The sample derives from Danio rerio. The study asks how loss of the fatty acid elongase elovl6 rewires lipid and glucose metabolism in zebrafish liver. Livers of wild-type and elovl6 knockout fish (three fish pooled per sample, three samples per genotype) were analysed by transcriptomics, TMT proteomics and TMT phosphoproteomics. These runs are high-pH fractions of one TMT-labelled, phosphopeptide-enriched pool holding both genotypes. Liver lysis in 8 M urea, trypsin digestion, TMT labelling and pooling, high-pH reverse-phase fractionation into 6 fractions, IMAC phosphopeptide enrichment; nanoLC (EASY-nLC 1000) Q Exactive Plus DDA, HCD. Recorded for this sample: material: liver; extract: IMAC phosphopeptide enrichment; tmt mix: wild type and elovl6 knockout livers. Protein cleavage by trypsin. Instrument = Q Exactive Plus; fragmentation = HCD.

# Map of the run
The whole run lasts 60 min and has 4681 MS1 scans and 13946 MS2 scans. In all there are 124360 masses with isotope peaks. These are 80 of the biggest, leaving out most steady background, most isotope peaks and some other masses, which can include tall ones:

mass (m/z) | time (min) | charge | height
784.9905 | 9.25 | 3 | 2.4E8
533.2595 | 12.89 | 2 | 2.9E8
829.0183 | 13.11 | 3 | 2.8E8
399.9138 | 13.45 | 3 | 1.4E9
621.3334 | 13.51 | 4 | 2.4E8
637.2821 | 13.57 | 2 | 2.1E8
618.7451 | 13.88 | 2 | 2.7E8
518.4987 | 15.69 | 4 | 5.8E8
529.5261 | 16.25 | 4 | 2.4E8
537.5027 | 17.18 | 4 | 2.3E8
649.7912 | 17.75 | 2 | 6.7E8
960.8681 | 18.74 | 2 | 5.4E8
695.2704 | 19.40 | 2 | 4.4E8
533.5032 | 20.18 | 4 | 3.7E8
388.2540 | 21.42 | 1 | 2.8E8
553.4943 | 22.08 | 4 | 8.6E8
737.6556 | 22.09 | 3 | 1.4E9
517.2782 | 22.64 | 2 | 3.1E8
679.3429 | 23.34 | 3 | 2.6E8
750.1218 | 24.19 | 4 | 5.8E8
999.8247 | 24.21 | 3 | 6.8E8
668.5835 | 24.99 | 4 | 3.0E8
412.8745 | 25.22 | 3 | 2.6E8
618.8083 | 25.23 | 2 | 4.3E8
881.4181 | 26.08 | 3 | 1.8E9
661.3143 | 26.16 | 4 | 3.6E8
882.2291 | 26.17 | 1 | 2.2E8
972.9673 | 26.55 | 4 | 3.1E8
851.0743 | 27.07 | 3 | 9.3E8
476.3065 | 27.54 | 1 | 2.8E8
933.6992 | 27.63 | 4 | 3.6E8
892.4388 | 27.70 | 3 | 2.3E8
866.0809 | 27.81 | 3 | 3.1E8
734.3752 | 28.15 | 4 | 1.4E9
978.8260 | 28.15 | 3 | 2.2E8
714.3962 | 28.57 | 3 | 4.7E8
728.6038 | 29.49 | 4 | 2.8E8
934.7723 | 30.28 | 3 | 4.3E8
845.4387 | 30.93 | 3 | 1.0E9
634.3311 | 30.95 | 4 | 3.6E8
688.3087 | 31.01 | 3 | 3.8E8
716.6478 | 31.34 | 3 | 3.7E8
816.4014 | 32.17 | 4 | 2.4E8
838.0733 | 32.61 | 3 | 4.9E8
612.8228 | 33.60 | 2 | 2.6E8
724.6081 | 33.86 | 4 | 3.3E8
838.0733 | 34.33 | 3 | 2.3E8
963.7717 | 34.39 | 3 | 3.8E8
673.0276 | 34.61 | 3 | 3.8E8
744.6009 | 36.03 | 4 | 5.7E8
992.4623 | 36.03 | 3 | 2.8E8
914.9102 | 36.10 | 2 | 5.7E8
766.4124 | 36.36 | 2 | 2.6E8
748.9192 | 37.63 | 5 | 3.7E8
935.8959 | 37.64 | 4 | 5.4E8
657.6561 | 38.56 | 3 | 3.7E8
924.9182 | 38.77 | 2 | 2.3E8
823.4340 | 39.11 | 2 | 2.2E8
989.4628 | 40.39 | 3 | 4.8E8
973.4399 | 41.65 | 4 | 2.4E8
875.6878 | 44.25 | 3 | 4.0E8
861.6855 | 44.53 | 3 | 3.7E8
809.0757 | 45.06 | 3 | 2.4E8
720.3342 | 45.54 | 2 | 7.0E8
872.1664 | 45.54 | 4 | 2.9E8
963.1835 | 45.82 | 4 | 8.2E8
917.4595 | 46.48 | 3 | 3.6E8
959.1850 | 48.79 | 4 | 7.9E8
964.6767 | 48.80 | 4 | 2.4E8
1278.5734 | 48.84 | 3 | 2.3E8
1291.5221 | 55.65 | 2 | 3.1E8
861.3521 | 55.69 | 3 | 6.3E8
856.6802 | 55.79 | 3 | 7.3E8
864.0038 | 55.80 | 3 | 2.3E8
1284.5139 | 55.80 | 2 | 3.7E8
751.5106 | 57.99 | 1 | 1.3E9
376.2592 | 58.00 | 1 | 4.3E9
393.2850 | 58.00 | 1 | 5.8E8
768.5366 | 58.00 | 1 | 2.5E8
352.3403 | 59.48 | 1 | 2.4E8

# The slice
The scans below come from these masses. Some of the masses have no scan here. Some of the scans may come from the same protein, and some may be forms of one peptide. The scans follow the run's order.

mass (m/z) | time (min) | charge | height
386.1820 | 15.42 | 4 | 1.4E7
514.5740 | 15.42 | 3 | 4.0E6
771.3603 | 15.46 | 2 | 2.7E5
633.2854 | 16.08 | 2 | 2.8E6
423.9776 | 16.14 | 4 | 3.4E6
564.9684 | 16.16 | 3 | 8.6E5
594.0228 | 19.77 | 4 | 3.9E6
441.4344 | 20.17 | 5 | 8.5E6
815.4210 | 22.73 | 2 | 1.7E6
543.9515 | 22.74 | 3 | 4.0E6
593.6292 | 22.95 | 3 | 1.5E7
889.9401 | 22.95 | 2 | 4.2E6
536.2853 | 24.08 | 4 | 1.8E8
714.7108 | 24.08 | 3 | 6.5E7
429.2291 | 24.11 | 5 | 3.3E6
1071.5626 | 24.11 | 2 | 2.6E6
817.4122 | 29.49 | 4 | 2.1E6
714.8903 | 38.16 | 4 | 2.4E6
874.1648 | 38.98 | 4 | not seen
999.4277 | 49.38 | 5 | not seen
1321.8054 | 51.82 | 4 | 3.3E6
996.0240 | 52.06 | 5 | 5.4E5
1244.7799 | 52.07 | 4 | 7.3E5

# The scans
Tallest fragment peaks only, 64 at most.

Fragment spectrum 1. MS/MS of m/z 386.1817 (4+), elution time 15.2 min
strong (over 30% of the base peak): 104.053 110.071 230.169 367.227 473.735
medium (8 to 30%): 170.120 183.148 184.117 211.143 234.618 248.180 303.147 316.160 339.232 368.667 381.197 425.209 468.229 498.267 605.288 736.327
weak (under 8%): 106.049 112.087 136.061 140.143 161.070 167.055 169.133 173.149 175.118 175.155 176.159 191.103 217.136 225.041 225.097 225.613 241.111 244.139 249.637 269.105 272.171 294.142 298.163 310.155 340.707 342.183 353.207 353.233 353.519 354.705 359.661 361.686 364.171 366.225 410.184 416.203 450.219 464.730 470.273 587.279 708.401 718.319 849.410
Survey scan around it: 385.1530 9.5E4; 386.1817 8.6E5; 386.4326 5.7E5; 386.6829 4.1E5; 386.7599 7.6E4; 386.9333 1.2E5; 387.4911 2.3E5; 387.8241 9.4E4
Sequence: [+229.1629]-HMPLMHSHS[+79.9663]R (prob. 99%)
Protein: SH3 and multiple ankyrin repeat domains protein 3 isoform X1 (shank3a, A0AC58HWG2)
Peaks accounted for:
* 104.053 = immonium M
* 110.071 = immonium H
* 112.087 = immonium R-NH3
* 175.118 = y1
* 183.148 = int(PL-CO)
* 184.117 = b1++
* 191.103 = y3-H3PO4++
* 211.143 = int(PL)
* 225.097 = int(HS)
* 230.169 = cleaved tag
* 234.618 = y4-H3PO4++
* 241.111 = int(MH-CO)
* 244.139 = y2-H3PO4
* 249.637 = b2++
* 269.105 = int(MH)
* 298.163 = b3++
* 303.147 = y5-H3PO4++
* 339.232 = a1
* 342.183 = int(MPL)
* 354.705 = b4++
* 361.686 = precursor-H3PO4++++
* 367.227 = b1
* 368.667 = y6-H3PO4++
* 381.197 = y3-H3PO4
* 425.209 = y7-H3PO4++
* 468.229 = y4-H3PO4
* 470.273 = a2
* 473.735 = y8-H3PO4++
* 498.267 = b2
* 605.288 = y5-H3PO4
* 708.401 = b4
* 736.327 = y6-H3PO4
* 849.410 = y7-H3PO4

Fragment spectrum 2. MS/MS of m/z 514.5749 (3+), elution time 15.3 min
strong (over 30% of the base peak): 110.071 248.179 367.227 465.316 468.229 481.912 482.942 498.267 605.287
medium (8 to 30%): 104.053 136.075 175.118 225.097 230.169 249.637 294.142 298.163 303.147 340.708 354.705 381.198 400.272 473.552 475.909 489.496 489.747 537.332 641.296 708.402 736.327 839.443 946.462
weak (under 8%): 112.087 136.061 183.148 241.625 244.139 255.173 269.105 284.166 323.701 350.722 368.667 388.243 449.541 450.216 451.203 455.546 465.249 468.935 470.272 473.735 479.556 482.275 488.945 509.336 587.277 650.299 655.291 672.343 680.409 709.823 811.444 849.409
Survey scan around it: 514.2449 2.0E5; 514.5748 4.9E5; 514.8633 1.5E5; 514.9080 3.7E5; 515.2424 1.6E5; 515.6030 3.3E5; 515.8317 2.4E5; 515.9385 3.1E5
The same neutral mass as scan 1, at another charge and at about the same time. Recurring here: scan 1's b1, b2, b2++, b3++, b4, b4++ and y1.
Sequence: [+229.1629]-HMPLMHSHS[+79.9663]R (prob. 98%)
Protein: SH3 and multiple ankyrin repeat domains protein 3 isoform X1 (shank3a, A0AC58HWG2)
Peaks accounted for:
* 104.053 = immonium M
* 110.071 = immonium H
* 112.087 = immonium R-NH3
* 175.118 = y1
* 225.097 = int(HS)
* 230.169 = cleaved tag
* 244.139 = y2-H3PO4
* 249.637 = b2++
* 269.105 = int(MH)
* 298.163 = b3++
* 303.147 = y5-H3PO4++
* 354.705 = b4++
* 367.227 = b1
* 368.667 = y6-H3PO4++
* 381.198 = y3-H3PO4
* 468.229 = y4-H3PO4
* 470.272 = a2
* 473.735 = y8-H3PO4++
* 481.912 = precursor-H3PO4+++
* 498.267 = b2
* 605.287 = y5-H3PO4
* 680.409 = a4
* 708.402 = b4
* 736.327 = y6-H3PO4
* 811.444 = a5
* 839.443 = b5
* 849.409 = y7-H3PO4
* 946.462 = y8-H3PO4

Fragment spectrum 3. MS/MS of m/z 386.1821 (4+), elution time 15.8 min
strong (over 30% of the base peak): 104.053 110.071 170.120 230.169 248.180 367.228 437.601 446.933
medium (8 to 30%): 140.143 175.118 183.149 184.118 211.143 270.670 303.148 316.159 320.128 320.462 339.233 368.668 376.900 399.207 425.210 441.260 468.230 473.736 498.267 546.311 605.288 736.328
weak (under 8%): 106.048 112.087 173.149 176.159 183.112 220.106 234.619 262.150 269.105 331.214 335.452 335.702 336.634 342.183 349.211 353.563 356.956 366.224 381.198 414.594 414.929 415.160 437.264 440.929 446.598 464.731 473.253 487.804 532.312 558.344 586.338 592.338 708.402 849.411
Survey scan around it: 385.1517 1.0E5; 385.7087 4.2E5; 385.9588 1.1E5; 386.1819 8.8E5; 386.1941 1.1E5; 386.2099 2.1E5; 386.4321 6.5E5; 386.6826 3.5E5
Same precursor as scan 1. A modification may sit on another residue here, which would move the fragments between the two sites. Recurring here: scan 1's b1, b1++, b2, b4 and y1.
Sequence: [+229.1629]-HMPLMHS[+79.9663]HSR (prob. 98%)
Protein: SH3 and multiple ankyrin repeat domains protein 3 isoform X1 (shank3a, A0AC58HWG2)
Peaks accounted for:
* 104.053 = immonium M
* 110.071 = immonium H
* 112.087 = immonium R-NH3
* 175.118 = y1
* 183.149 = int(PL-CO)
* 184.118 = b1++
* 211.143 = int(PL)
* 230.169 = cleaved tag
* 234.619 = y4-H3PO4++
* 262.150 = y2
* 269.105 = int(MH)
* 303.148 = y5-H3PO4++
* 339.233 = a1
* 342.183 = int(MPL)
* 367.228 = b1
* 368.668 = y6-H3PO4++
* 381.198 = y3-H2O
* 399.207 = y3
* 425.210 = y7-H3PO4++
* 468.230 = y4-H3PO4
* 473.736 = y8-H3PO4++
* 498.267 = b2
* 605.288 = y5-H3PO4
* 708.402 = b4
* 736.328 = y6-H3PO4
* 849.411 = y7-H3PO4

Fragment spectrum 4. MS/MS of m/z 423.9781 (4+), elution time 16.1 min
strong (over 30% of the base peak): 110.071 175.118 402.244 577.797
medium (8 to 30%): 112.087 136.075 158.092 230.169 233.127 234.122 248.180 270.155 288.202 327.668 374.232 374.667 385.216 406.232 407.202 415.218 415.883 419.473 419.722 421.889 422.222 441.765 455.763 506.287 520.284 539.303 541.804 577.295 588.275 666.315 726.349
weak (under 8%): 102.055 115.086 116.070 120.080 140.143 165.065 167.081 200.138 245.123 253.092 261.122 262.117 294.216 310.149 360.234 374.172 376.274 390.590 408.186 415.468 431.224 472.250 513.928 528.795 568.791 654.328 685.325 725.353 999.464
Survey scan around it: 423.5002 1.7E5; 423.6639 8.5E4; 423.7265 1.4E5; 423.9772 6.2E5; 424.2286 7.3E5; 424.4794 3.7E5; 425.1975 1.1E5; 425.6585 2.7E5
Sequence: [+229.1629]-K[+229.1629]C[+57.0215]YEDHNLR (prob. 99%)
Protein: Nicastrin (ncstn, Q5XLR3)
Peaks accounted for:
* 102.055 = immonium E
* 110.071 = immonium H
* 112.087 = immonium R-NH3
* 136.075 = immonium Y
* 158.092 = y1-NH3
* 175.118 = y1
* 230.169 = cleaved tag
* 253.092 = int(DH)
* 270.155 = y4++
* 288.202 = y2
* 294.216 = b1++
* 327.668 = y5++
* 374.232 = b2++
* 385.216 = y3-NH3
* 402.244 = y3
* 419.473 = precursor-H2O++++
* 419.722 = precursor-NH3++++
* 431.224 = b6+++
* 455.763 = b3++
* 520.284 = b4++
* 539.303 = y4
* 568.791 = b5-H2O++
* 577.797 = b5++
* 654.328 = y5

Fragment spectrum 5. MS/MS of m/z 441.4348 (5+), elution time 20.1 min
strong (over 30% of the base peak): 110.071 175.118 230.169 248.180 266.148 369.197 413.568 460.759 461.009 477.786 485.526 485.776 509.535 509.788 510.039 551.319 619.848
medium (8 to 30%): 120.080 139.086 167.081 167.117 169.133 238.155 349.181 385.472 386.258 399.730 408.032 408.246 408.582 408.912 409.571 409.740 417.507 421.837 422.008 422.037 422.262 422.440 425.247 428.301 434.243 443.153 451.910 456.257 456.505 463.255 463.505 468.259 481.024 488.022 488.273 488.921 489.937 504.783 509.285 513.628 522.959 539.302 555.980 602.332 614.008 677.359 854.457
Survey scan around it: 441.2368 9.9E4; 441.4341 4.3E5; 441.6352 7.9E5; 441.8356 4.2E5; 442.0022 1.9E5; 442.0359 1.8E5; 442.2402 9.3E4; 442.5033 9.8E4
Sequence: unassigned

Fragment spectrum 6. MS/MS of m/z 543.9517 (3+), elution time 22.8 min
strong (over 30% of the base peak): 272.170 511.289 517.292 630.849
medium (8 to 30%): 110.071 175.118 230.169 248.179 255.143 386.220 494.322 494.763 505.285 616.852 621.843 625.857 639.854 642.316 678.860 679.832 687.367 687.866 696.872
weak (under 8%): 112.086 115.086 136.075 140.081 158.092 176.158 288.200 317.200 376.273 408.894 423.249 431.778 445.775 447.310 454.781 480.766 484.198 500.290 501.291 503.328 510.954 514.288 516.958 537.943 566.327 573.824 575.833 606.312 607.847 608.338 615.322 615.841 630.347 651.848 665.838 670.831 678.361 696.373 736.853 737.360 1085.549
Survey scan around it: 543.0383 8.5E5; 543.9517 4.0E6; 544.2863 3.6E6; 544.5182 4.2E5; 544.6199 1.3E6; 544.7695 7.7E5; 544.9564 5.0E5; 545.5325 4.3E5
Sequence: [+229.1629]-SS[+79.9663]FK[+229.1629]PGSEPR (prob. 98%)
Protein: SH3 and multiple ankyrin repeat domains protein 3 isoform X1 (shank3a, A0AC58HWG2)
Peaks accounted for:
* 112.086 = immonium R-NH3
* 158.092 = y1-NH3
* 175.118 = y1
* 230.169 = cleaved tag
* 255.143 = y2-NH3
* 272.170 = y2
* 317.200 = b1
* 386.220 = b2-H3PO4
* 445.775 = b4-H3PO4++
* 484.198 = b2
* 494.763 = b4++
* 500.290 = y7++
* 511.289 = precursor-H3PO4+++
* 537.943 = precursor-H2O+++
* 566.327 = b7-H3PO4++
* 573.824 = y8++
* 606.312 = b7-H2O++
* 608.338 = y9-H3PO4++
* 615.322 = b7++
* 630.849 = b8-H3PO4++
* 642.316 = y6
* 670.831 = b8-H2O++
* 679.832 = b8++

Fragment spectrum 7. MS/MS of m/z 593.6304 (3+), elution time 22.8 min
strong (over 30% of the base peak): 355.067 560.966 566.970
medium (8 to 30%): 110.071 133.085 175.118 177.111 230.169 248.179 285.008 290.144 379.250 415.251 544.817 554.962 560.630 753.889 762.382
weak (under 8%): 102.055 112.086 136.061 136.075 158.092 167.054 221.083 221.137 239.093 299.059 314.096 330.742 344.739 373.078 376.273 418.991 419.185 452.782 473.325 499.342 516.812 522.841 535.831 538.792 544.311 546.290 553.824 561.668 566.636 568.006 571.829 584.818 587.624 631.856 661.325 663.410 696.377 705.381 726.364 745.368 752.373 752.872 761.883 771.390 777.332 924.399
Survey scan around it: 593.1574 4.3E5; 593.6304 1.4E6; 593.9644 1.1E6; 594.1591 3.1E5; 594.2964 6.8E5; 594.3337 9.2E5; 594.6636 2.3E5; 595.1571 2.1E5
Sequence: [+229.1629]-TK[+229.1629]S[+79.9663]FGATEEDR (prob. 90%); alternatively [+229.1629]-T[+79.9663]K[+229.1629]SFGATEEDR (prob. 5%)
Protein: SH3 and multiple ankyrin repeat domains protein 3 isoform X1 (shank3a, A0AC58HWG2)
Fragments explained for the first candidate:
* 102.055 = immonium E
* 112.086 = immonium R-NH3
* 158.092 = y1-NH3
* 175.118 = y1
* 230.169 = cleaved tag
* 290.144 = y2
* 344.739 = b2++
* 379.250 = b3-H3PO4++
* 419.185 = y3
* 452.782 = b4-H3PO4++
* 516.812 = b6-H3PO4++
* 560.966 = precursor-H3PO4+++
* 587.624 = precursor-H2O+++
* 631.856 = b8-H3PO4++
* 696.377 = b9-H3PO4++
* 745.368 = b9++
* 753.889 = b10-H3PO4++
* 777.332 = y7
* 924.399 = y8

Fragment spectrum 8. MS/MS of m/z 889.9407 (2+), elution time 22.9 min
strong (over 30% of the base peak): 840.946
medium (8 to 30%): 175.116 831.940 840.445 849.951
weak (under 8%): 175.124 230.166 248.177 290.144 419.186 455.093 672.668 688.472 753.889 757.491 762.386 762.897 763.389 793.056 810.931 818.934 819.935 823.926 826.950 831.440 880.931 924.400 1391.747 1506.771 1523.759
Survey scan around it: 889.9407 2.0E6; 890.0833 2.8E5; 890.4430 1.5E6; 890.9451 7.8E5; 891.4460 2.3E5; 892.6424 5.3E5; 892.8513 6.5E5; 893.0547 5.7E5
The same neutral mass as scan 7, at another charge and at about the same time. The peaks in common include scan 7's y1, y2, y3 and y8.
Sequence: [+229.1629]-TK[+229.1629]S[+79.9663]FGATEEDR (prob. 95%)
Protein: SH3 and multiple ankyrin repeat domains protein 3 isoform X1 (shank3a, A0AC58HWG2)
Peaks accounted for:
* 175.116 = y1
* 230.166 = cleaved tag
* 290.144 = y2
* 419.186 = y3
* 688.472 = b2
* 753.889 = b10-H3PO4++
* 757.491 = b3-H3PO4
* 840.946 = precursor-H3PO4++
* 880.931 = precursor-H2O++
* 924.400 = y8
* 1391.747 = b9-H3PO4
* 1506.771 = b10-H3PO4

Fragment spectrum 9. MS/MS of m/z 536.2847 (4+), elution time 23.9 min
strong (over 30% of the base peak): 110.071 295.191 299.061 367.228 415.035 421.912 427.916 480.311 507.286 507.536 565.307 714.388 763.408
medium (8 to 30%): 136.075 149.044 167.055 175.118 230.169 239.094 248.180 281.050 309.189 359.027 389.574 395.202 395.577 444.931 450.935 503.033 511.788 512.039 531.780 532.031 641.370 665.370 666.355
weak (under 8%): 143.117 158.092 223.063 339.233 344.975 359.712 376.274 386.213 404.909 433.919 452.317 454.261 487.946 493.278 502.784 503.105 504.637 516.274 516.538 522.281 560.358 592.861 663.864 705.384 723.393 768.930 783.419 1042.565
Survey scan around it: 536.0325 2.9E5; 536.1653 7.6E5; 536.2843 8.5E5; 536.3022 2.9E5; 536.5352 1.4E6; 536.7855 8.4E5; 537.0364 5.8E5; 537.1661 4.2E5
Sequence: [+229.1629]-HLHTQRPLS[+79.9663]PTGLGYR (prob. 99%)
Protein: RNA-binding protein 15 (rbm15, F1RCY7)
Peaks accounted for:
* 110.071 = immonium H
* 136.075 = immonium Y
* 158.092 = y1-NH3
* 175.118 = y1
* 230.169 = cleaved tag
* 309.189 = b3++
* 339.233 = a1
* 359.712 = b4++
* 367.228 = b1
* 386.213 = int(TQR)
* 395.202 = y3
* 404.909 = b8+++
* 452.317 = a2
* 480.311 = b2
* 493.278 = b6-NH3++
* 511.788 = precursor-H3PO4++++
* 512.039 = precursor-H3PO4++++ isotope
* 531.780 = precursor-H2O++++
* 532.031 = precursor-NH3++++
* 565.307 = y5
* 641.370 = b9-H3PO4++
* 663.864 = y12-H3PO4++
* 666.355 = y6
* 714.388 = y13-H3PO4++
* 763.408 = y7
* 768.930 = b12-H3PO4++
* 1042.565 = y10-H3PO4

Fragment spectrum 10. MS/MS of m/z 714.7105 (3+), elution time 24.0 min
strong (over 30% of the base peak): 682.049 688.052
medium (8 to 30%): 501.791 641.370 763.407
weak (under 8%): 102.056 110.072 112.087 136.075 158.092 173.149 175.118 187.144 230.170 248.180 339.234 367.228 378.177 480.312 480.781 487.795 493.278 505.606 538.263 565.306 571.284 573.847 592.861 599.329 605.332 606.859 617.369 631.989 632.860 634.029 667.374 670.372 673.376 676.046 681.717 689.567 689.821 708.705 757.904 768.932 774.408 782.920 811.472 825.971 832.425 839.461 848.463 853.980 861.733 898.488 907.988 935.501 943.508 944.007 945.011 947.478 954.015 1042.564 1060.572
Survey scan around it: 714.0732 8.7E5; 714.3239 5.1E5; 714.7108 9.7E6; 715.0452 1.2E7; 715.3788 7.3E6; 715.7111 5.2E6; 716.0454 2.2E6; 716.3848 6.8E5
Same neutral mass as scan 9, in a different charge state and at about the same time. The peaks in common include that scan's b1, b2, y1, y5 and y7.
Sequence: [+229.1629]-HLHTQRPLS[+79.9663]PTGLGYR (prob. 99%)
Protein: RNA-binding protein 15 (rbm15, F1RCY7)
Peaks accounted for:
* 110.072 = immonium H
* 112.087 = immonium R-NH3
* 136.075 = immonium Y
* 158.092 = y1-NH3
* 175.118 = y1
* 230.170 = cleaved tag
* 339.234 = a1
* 367.228 = b1
* 378.177 = y3-NH3
* 480.312 = b2
* 493.278 = b6-NH3++
* 501.791 = b6++
* 565.306 = y5
* 606.859 = b8++
* 617.369 = b3
* 641.370 = b9-H3PO4++
* 682.049 = precursor-H3PO4+++
* 708.705 = precursor-H2O+++
* 763.407 = y7
* 768.932 = b12-H3PO4++
* 782.920 = y14-H3PO4++
* 832.425 = y8-H3PO4
* 839.461 = y15-H3PO4++
* 853.980 = b14-H3PO4++
* 1042.564 = y10-H3PO4

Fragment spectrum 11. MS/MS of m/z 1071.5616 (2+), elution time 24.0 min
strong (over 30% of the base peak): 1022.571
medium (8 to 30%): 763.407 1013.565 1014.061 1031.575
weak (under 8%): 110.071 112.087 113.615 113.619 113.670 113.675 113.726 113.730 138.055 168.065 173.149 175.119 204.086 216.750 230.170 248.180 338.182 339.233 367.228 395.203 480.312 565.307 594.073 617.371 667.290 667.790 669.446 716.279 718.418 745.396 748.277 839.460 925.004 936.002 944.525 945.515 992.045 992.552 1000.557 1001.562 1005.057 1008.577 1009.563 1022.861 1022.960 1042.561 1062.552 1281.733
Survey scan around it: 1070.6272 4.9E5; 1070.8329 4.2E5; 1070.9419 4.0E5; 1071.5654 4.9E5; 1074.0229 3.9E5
Same neutral mass as scan 10, at another charge and at about the same time. Recurring here: scan 10's b1, b2, b3, y1, y5 and y7.
Sequence: [+229.1629]-HLHTQRPLS[+79.9663]PTGLGYR (prob. 99%)
Protein: RNA-binding protein 15 (rbm15, F1RCY7)
Peaks accounted for:
* 110.071 = immonium H
* 112.087 = immonium R-NH3
* 175.119 = y1
* 230.170 = cleaved tag
* 338.182 = y2
* 339.233 = a1
* 367.228 = b1
* 395.203 = y3
* 480.312 = b2
* 565.307 = y5
* 617.371 = b3
* 718.418 = b4
* 745.396 = y7-H2O
* 763.407 = y7
* 839.460 = y15-H3PO4++
* 945.515 = y9-H3PO4
* 1022.571 = precursor-H3PO4++
* 1042.561 = y10-H3PO4
* 1062.552 = precursor-H2O++
* 1281.733 = b9-H3PO4

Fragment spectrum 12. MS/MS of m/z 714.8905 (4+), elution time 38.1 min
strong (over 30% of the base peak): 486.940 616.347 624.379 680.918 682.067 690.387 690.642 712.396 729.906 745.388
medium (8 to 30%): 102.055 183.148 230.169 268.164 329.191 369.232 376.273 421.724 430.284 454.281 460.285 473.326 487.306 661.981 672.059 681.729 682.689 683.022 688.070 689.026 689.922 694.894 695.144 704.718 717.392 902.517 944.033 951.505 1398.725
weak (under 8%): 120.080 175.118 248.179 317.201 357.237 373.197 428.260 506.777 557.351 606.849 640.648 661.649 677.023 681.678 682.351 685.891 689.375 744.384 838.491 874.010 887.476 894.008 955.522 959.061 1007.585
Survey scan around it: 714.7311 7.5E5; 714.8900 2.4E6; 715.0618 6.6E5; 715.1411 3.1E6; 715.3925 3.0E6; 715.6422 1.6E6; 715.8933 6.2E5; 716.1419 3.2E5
Sequence: [+229.1629]-SLGEEPLGASLDPGRK[+229.1629]S[+79.9663]PVVGPR (prob. 99%)
Protein: SH3 and multiple ankyrin repeat domains protein 3 isoform X1 (shank3a, A0AC58HWG2)
Peaks accounted for:
* 102.055 = immonium E
* 175.118 = y1
* 230.169 = cleaved tag
* 268.164 = int(PLG)
* 317.201 = b1
* 329.191 = y3
* 428.260 = y4
* 430.284 = b2
* 486.940 = y11+++
* 487.306 = b3
* 616.347 = b4
* 624.379 = y6
* 680.918 = y11-H3PO4++
* 690.387 = precursor-H3PO4++++
* 690.642 = precursor-H3PO4++++ isotope
* 704.718 = y18+++
* 717.392 = a5
* 729.906 = y11++
* 745.388 = b5
* 838.491 = y14-H3PO4++
* 874.010 = y15-H3PO4++
* 887.476 = y14++
* 902.517 = y16-H3PO4++
* 951.505 = y16++
* 955.522 = b7
* 959.061 = y17-H3PO4++
* 1007.585 = y18-H3PO4++
* 1398.725 = b12

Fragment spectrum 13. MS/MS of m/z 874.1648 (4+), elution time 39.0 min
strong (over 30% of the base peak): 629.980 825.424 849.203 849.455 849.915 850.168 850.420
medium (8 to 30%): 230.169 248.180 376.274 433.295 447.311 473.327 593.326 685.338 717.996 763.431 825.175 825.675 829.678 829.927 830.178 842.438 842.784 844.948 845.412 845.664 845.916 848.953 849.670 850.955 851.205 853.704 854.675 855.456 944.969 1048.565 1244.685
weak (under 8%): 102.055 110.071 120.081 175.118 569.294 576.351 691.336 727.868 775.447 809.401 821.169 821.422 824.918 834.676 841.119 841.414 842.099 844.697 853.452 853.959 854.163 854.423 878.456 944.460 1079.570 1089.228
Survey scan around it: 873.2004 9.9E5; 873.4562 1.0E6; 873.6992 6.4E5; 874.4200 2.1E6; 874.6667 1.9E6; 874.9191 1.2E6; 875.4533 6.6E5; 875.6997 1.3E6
Sequence: [+229.1629]-IDRPPSC[+57.0215]TGSTFRNS[+79.9663]PS[+79.9663]PVGLDGIC[+57.0215]GK[+229.1629] (prob. 45%); alternatively [+229.1629]-IDRPPS[+79.9663]C[+57.0215]TGSTFRNSPS[+79.9663]PVGLDGIC[+57.0215]GK[+229.1629] (prob. 15%); alternatively [+229.1629]-IDRPPSC[+57.0215]TGS[+79.9663]TFRNSPS[+79.9663]PVGLDGIC[+57.0215]GK[+229.1629] (prob. 10%); alternatively [+229.1629]-IDRPPSC[+57.0215]T[+79.9663]GSTFRNSPS[+79.9663]PVGLDGIC[+57.0215]GK[+229.1629] (prob. 5%); alternatively anything else (prob. 25%)
Protein: Pre-mRNA cleavage complex 2 protein Pcf11 (pcf11, Q5U393), if the peptide is right
Fragments explained for the first candidate:
* 120.081 = immonium F
* 230.169 = cleaved tag
* 376.274 = y1
* 433.295 = y2
* 593.326 = y3
* 763.431 = y5
* 849.670 = precursor-H3PO4++++
* 849.915 = precursor-H3PO4++++ isotope
* 850.168 = precursor-H3PO4++++ 2nd isotope
* 850.420 = precursor-H3PO4++++ 3rd isotope
* 878.456 = y6
* 944.460 = b15-H3PO4++
* 944.969 = b15-H3PO4++ isotope
* 1048.565 = y8
* 1244.685 = y10

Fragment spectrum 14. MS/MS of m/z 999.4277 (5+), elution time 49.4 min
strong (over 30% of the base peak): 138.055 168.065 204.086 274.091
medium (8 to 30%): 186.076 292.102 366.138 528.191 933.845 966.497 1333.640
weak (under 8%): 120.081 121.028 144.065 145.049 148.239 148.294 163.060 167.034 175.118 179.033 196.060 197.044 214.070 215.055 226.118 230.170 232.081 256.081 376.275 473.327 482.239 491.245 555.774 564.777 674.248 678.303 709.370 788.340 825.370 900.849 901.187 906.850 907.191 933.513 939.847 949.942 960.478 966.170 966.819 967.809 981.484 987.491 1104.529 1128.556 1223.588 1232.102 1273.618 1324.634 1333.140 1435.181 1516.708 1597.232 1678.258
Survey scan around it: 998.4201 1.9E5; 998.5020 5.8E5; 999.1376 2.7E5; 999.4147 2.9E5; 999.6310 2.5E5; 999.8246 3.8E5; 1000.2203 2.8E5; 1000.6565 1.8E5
Sequence: [+229.1629]-YSGTAGNTFLEGATELFGEN[+2528.8781]R isolated at M+1 (prob. 90%)
Protein: Fibrinogen beta chain (fgb, Q6NYE1)
Peaks accounted for:
* 120.081 = immonium F
* 138.055 = HexNAc fragment
* 144.065 = HexNAc fragment
* 168.065 = HexNAc-2H2O
* 175.118 = y1
* 186.076 = HexNAc-H2O
* 204.086 = HexNAc
* 230.170 = cleaved tag
* 274.091 = NeuAc-H2O
* 292.102 = NeuAc
* 366.138 = HexHexNAc
* 528.191 = Hex2HexNAc
* 709.370 = b5
* 981.484 = b8
* 1128.556 = b9
* 1232.102 = Y0++
* 1333.640 = Y1++
* 1435.181 = Y2++
* 1597.232 = Y4++
* 1678.258 = Y5++

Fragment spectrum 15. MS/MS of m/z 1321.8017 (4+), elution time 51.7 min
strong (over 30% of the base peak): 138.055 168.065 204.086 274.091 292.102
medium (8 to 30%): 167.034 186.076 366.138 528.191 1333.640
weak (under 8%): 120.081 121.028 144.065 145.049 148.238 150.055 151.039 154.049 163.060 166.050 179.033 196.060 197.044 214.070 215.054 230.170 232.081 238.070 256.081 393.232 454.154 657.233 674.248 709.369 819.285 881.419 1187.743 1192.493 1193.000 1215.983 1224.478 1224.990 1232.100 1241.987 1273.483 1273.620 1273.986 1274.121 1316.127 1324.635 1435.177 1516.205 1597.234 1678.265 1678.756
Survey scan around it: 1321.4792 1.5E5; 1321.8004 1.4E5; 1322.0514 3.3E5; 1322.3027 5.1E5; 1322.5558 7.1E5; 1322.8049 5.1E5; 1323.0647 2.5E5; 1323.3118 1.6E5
Sequence: no confident match

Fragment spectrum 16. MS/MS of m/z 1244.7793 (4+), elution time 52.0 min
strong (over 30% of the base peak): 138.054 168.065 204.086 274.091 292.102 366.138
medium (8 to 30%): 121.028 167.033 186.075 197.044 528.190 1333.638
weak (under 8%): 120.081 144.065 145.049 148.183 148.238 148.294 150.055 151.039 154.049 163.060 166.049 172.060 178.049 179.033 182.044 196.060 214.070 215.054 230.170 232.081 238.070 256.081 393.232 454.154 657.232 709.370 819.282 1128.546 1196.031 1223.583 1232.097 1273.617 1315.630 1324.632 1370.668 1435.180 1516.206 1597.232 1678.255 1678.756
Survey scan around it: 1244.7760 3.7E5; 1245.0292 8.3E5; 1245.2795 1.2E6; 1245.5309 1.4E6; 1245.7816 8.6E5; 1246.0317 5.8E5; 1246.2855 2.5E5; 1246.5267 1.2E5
Sequence: [+229.1629]-YSGTAGNTFLEGATELFGENR, glycosylated (about 2513 Da of glycan, composition uncertain) (prob. 90%)
Protein: Fibrinogen beta chain (fgb, Q6NYE1)
Peaks accounted for:
* 120.081 = immonium F
* 138.054 = HexNAc fragment
* 144.065 = HexNAc fragment
* 168.065 = HexNAc-2H2O
* 186.075 = HexNAc-H2O
* 204.086 = HexNAc
* 230.170 = cleaved tag
* 274.091 = NeuAc-H2O
* 292.102 = NeuAc
* 366.138 = HexHexNAc
* 393.232 = b1
* 528.190 = Hex2HexNAc
* 657.232 = HexHexNAcNeuAc
* 709.370 = b5
* 1128.546 = b9
* 1232.097 = Y0++
* 1333.638 = Y1++
* 1370.668 = b11
* 1435.180 = Y2++
* 1516.206 = Y3++
* 1597.232 = Y4++
* 1678.255 = Y5++
* 1678.756 = Y5++ isotope

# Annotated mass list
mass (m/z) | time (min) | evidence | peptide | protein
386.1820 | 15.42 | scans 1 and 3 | [+229.1629]-HMPLMHSHS[+79.9663]R | shank3a
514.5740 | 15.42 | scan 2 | [+229.1629]-HMPLMHSHS[+79.9663]R | shank3a
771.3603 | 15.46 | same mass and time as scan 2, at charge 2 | [+229.1629]-HMPLMHSHS[+79.9663]R | shank3a
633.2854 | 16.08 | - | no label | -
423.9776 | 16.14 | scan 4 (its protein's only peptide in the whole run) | [+229.1629]-K[+229.1629]C[+57.0215]YEDHNLR | ncstn (rests on one peptide)
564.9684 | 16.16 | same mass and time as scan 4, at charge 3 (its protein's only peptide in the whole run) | [+229.1629]-K[+229.1629]C[+57.0215]YEDHNLR | ncstn (rests on one peptide)
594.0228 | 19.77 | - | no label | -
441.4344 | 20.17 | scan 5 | no label | -
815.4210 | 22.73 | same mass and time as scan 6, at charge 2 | [+229.1629]-SS[+79.9663]FK[+229.1629]PGSEPR | shank3a
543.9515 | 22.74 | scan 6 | [+229.1629]-SS[+79.9663]FK[+229.1629]PGSEPR | shank3a
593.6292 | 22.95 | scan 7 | [+229.1629]-TK[+229.1629]S[+79.9663]FGATEEDR (site uncertain) | shank3a
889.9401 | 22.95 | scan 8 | [+229.1629]-TK[+229.1629]S[+79.9663]FGATEEDR | shank3a
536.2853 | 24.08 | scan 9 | [+229.1629]-HLHTQRPLS[+79.9663]PTGLGYR | rbm15
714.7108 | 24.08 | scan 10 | [+229.1629]-HLHTQRPLS[+79.9663]PTGLGYR | rbm15
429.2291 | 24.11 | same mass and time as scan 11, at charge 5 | [+229.1629]-HLHTQRPLS[+79.9663]PTGLGYR | rbm15
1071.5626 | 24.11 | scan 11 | [+229.1629]-HLHTQRPLS[+79.9663]PTGLGYR | rbm15
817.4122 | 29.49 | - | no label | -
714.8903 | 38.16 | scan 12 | [+229.1629]-SLGEEPLGASLDPGRK[+229.1629]S[+79.9663]PVVGPR | shank3a
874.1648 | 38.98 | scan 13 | [+229.1629]-IDRPPSC[+57.0215]TGSTFRNS[+79.9663]PS[+79.9663]PVGLDGIC[+57.0215]GK[+229.1629] (only a guess) | pcf11, if the peptide is right
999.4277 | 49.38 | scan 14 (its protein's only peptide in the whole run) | [+229.1629]-YSGTAGNTFLEGATELFGEN[+2528.8781]R isolated at M+1 | fgb (rests on one peptide)
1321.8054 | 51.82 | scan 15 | no label | -
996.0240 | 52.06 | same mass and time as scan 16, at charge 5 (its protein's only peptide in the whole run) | [+229.1629]-YSGTAGNTFLEGATELFGENR carrying about 2513 Da of N-glycan of unsettled composition | fgb (rests on one peptide)
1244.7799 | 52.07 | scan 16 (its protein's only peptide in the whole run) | [+229.1629]-YSGTAGNTFLEGATELFGENR, glycosylated (about 2513 Da of glycan, composition uncertain) | fgb (rests on one peptide)

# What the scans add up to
- Scans 1, 2, 3, 6, 7, 8 and 12: 4 peptides of SH3 and multiple ankyrin repeat domains protein 3 isoform X1 (shank3a, A0AC58HWG2). These scans cover residues 531-540, 940-950, 1016-1025 and 1748-1770 of its 1952 residues.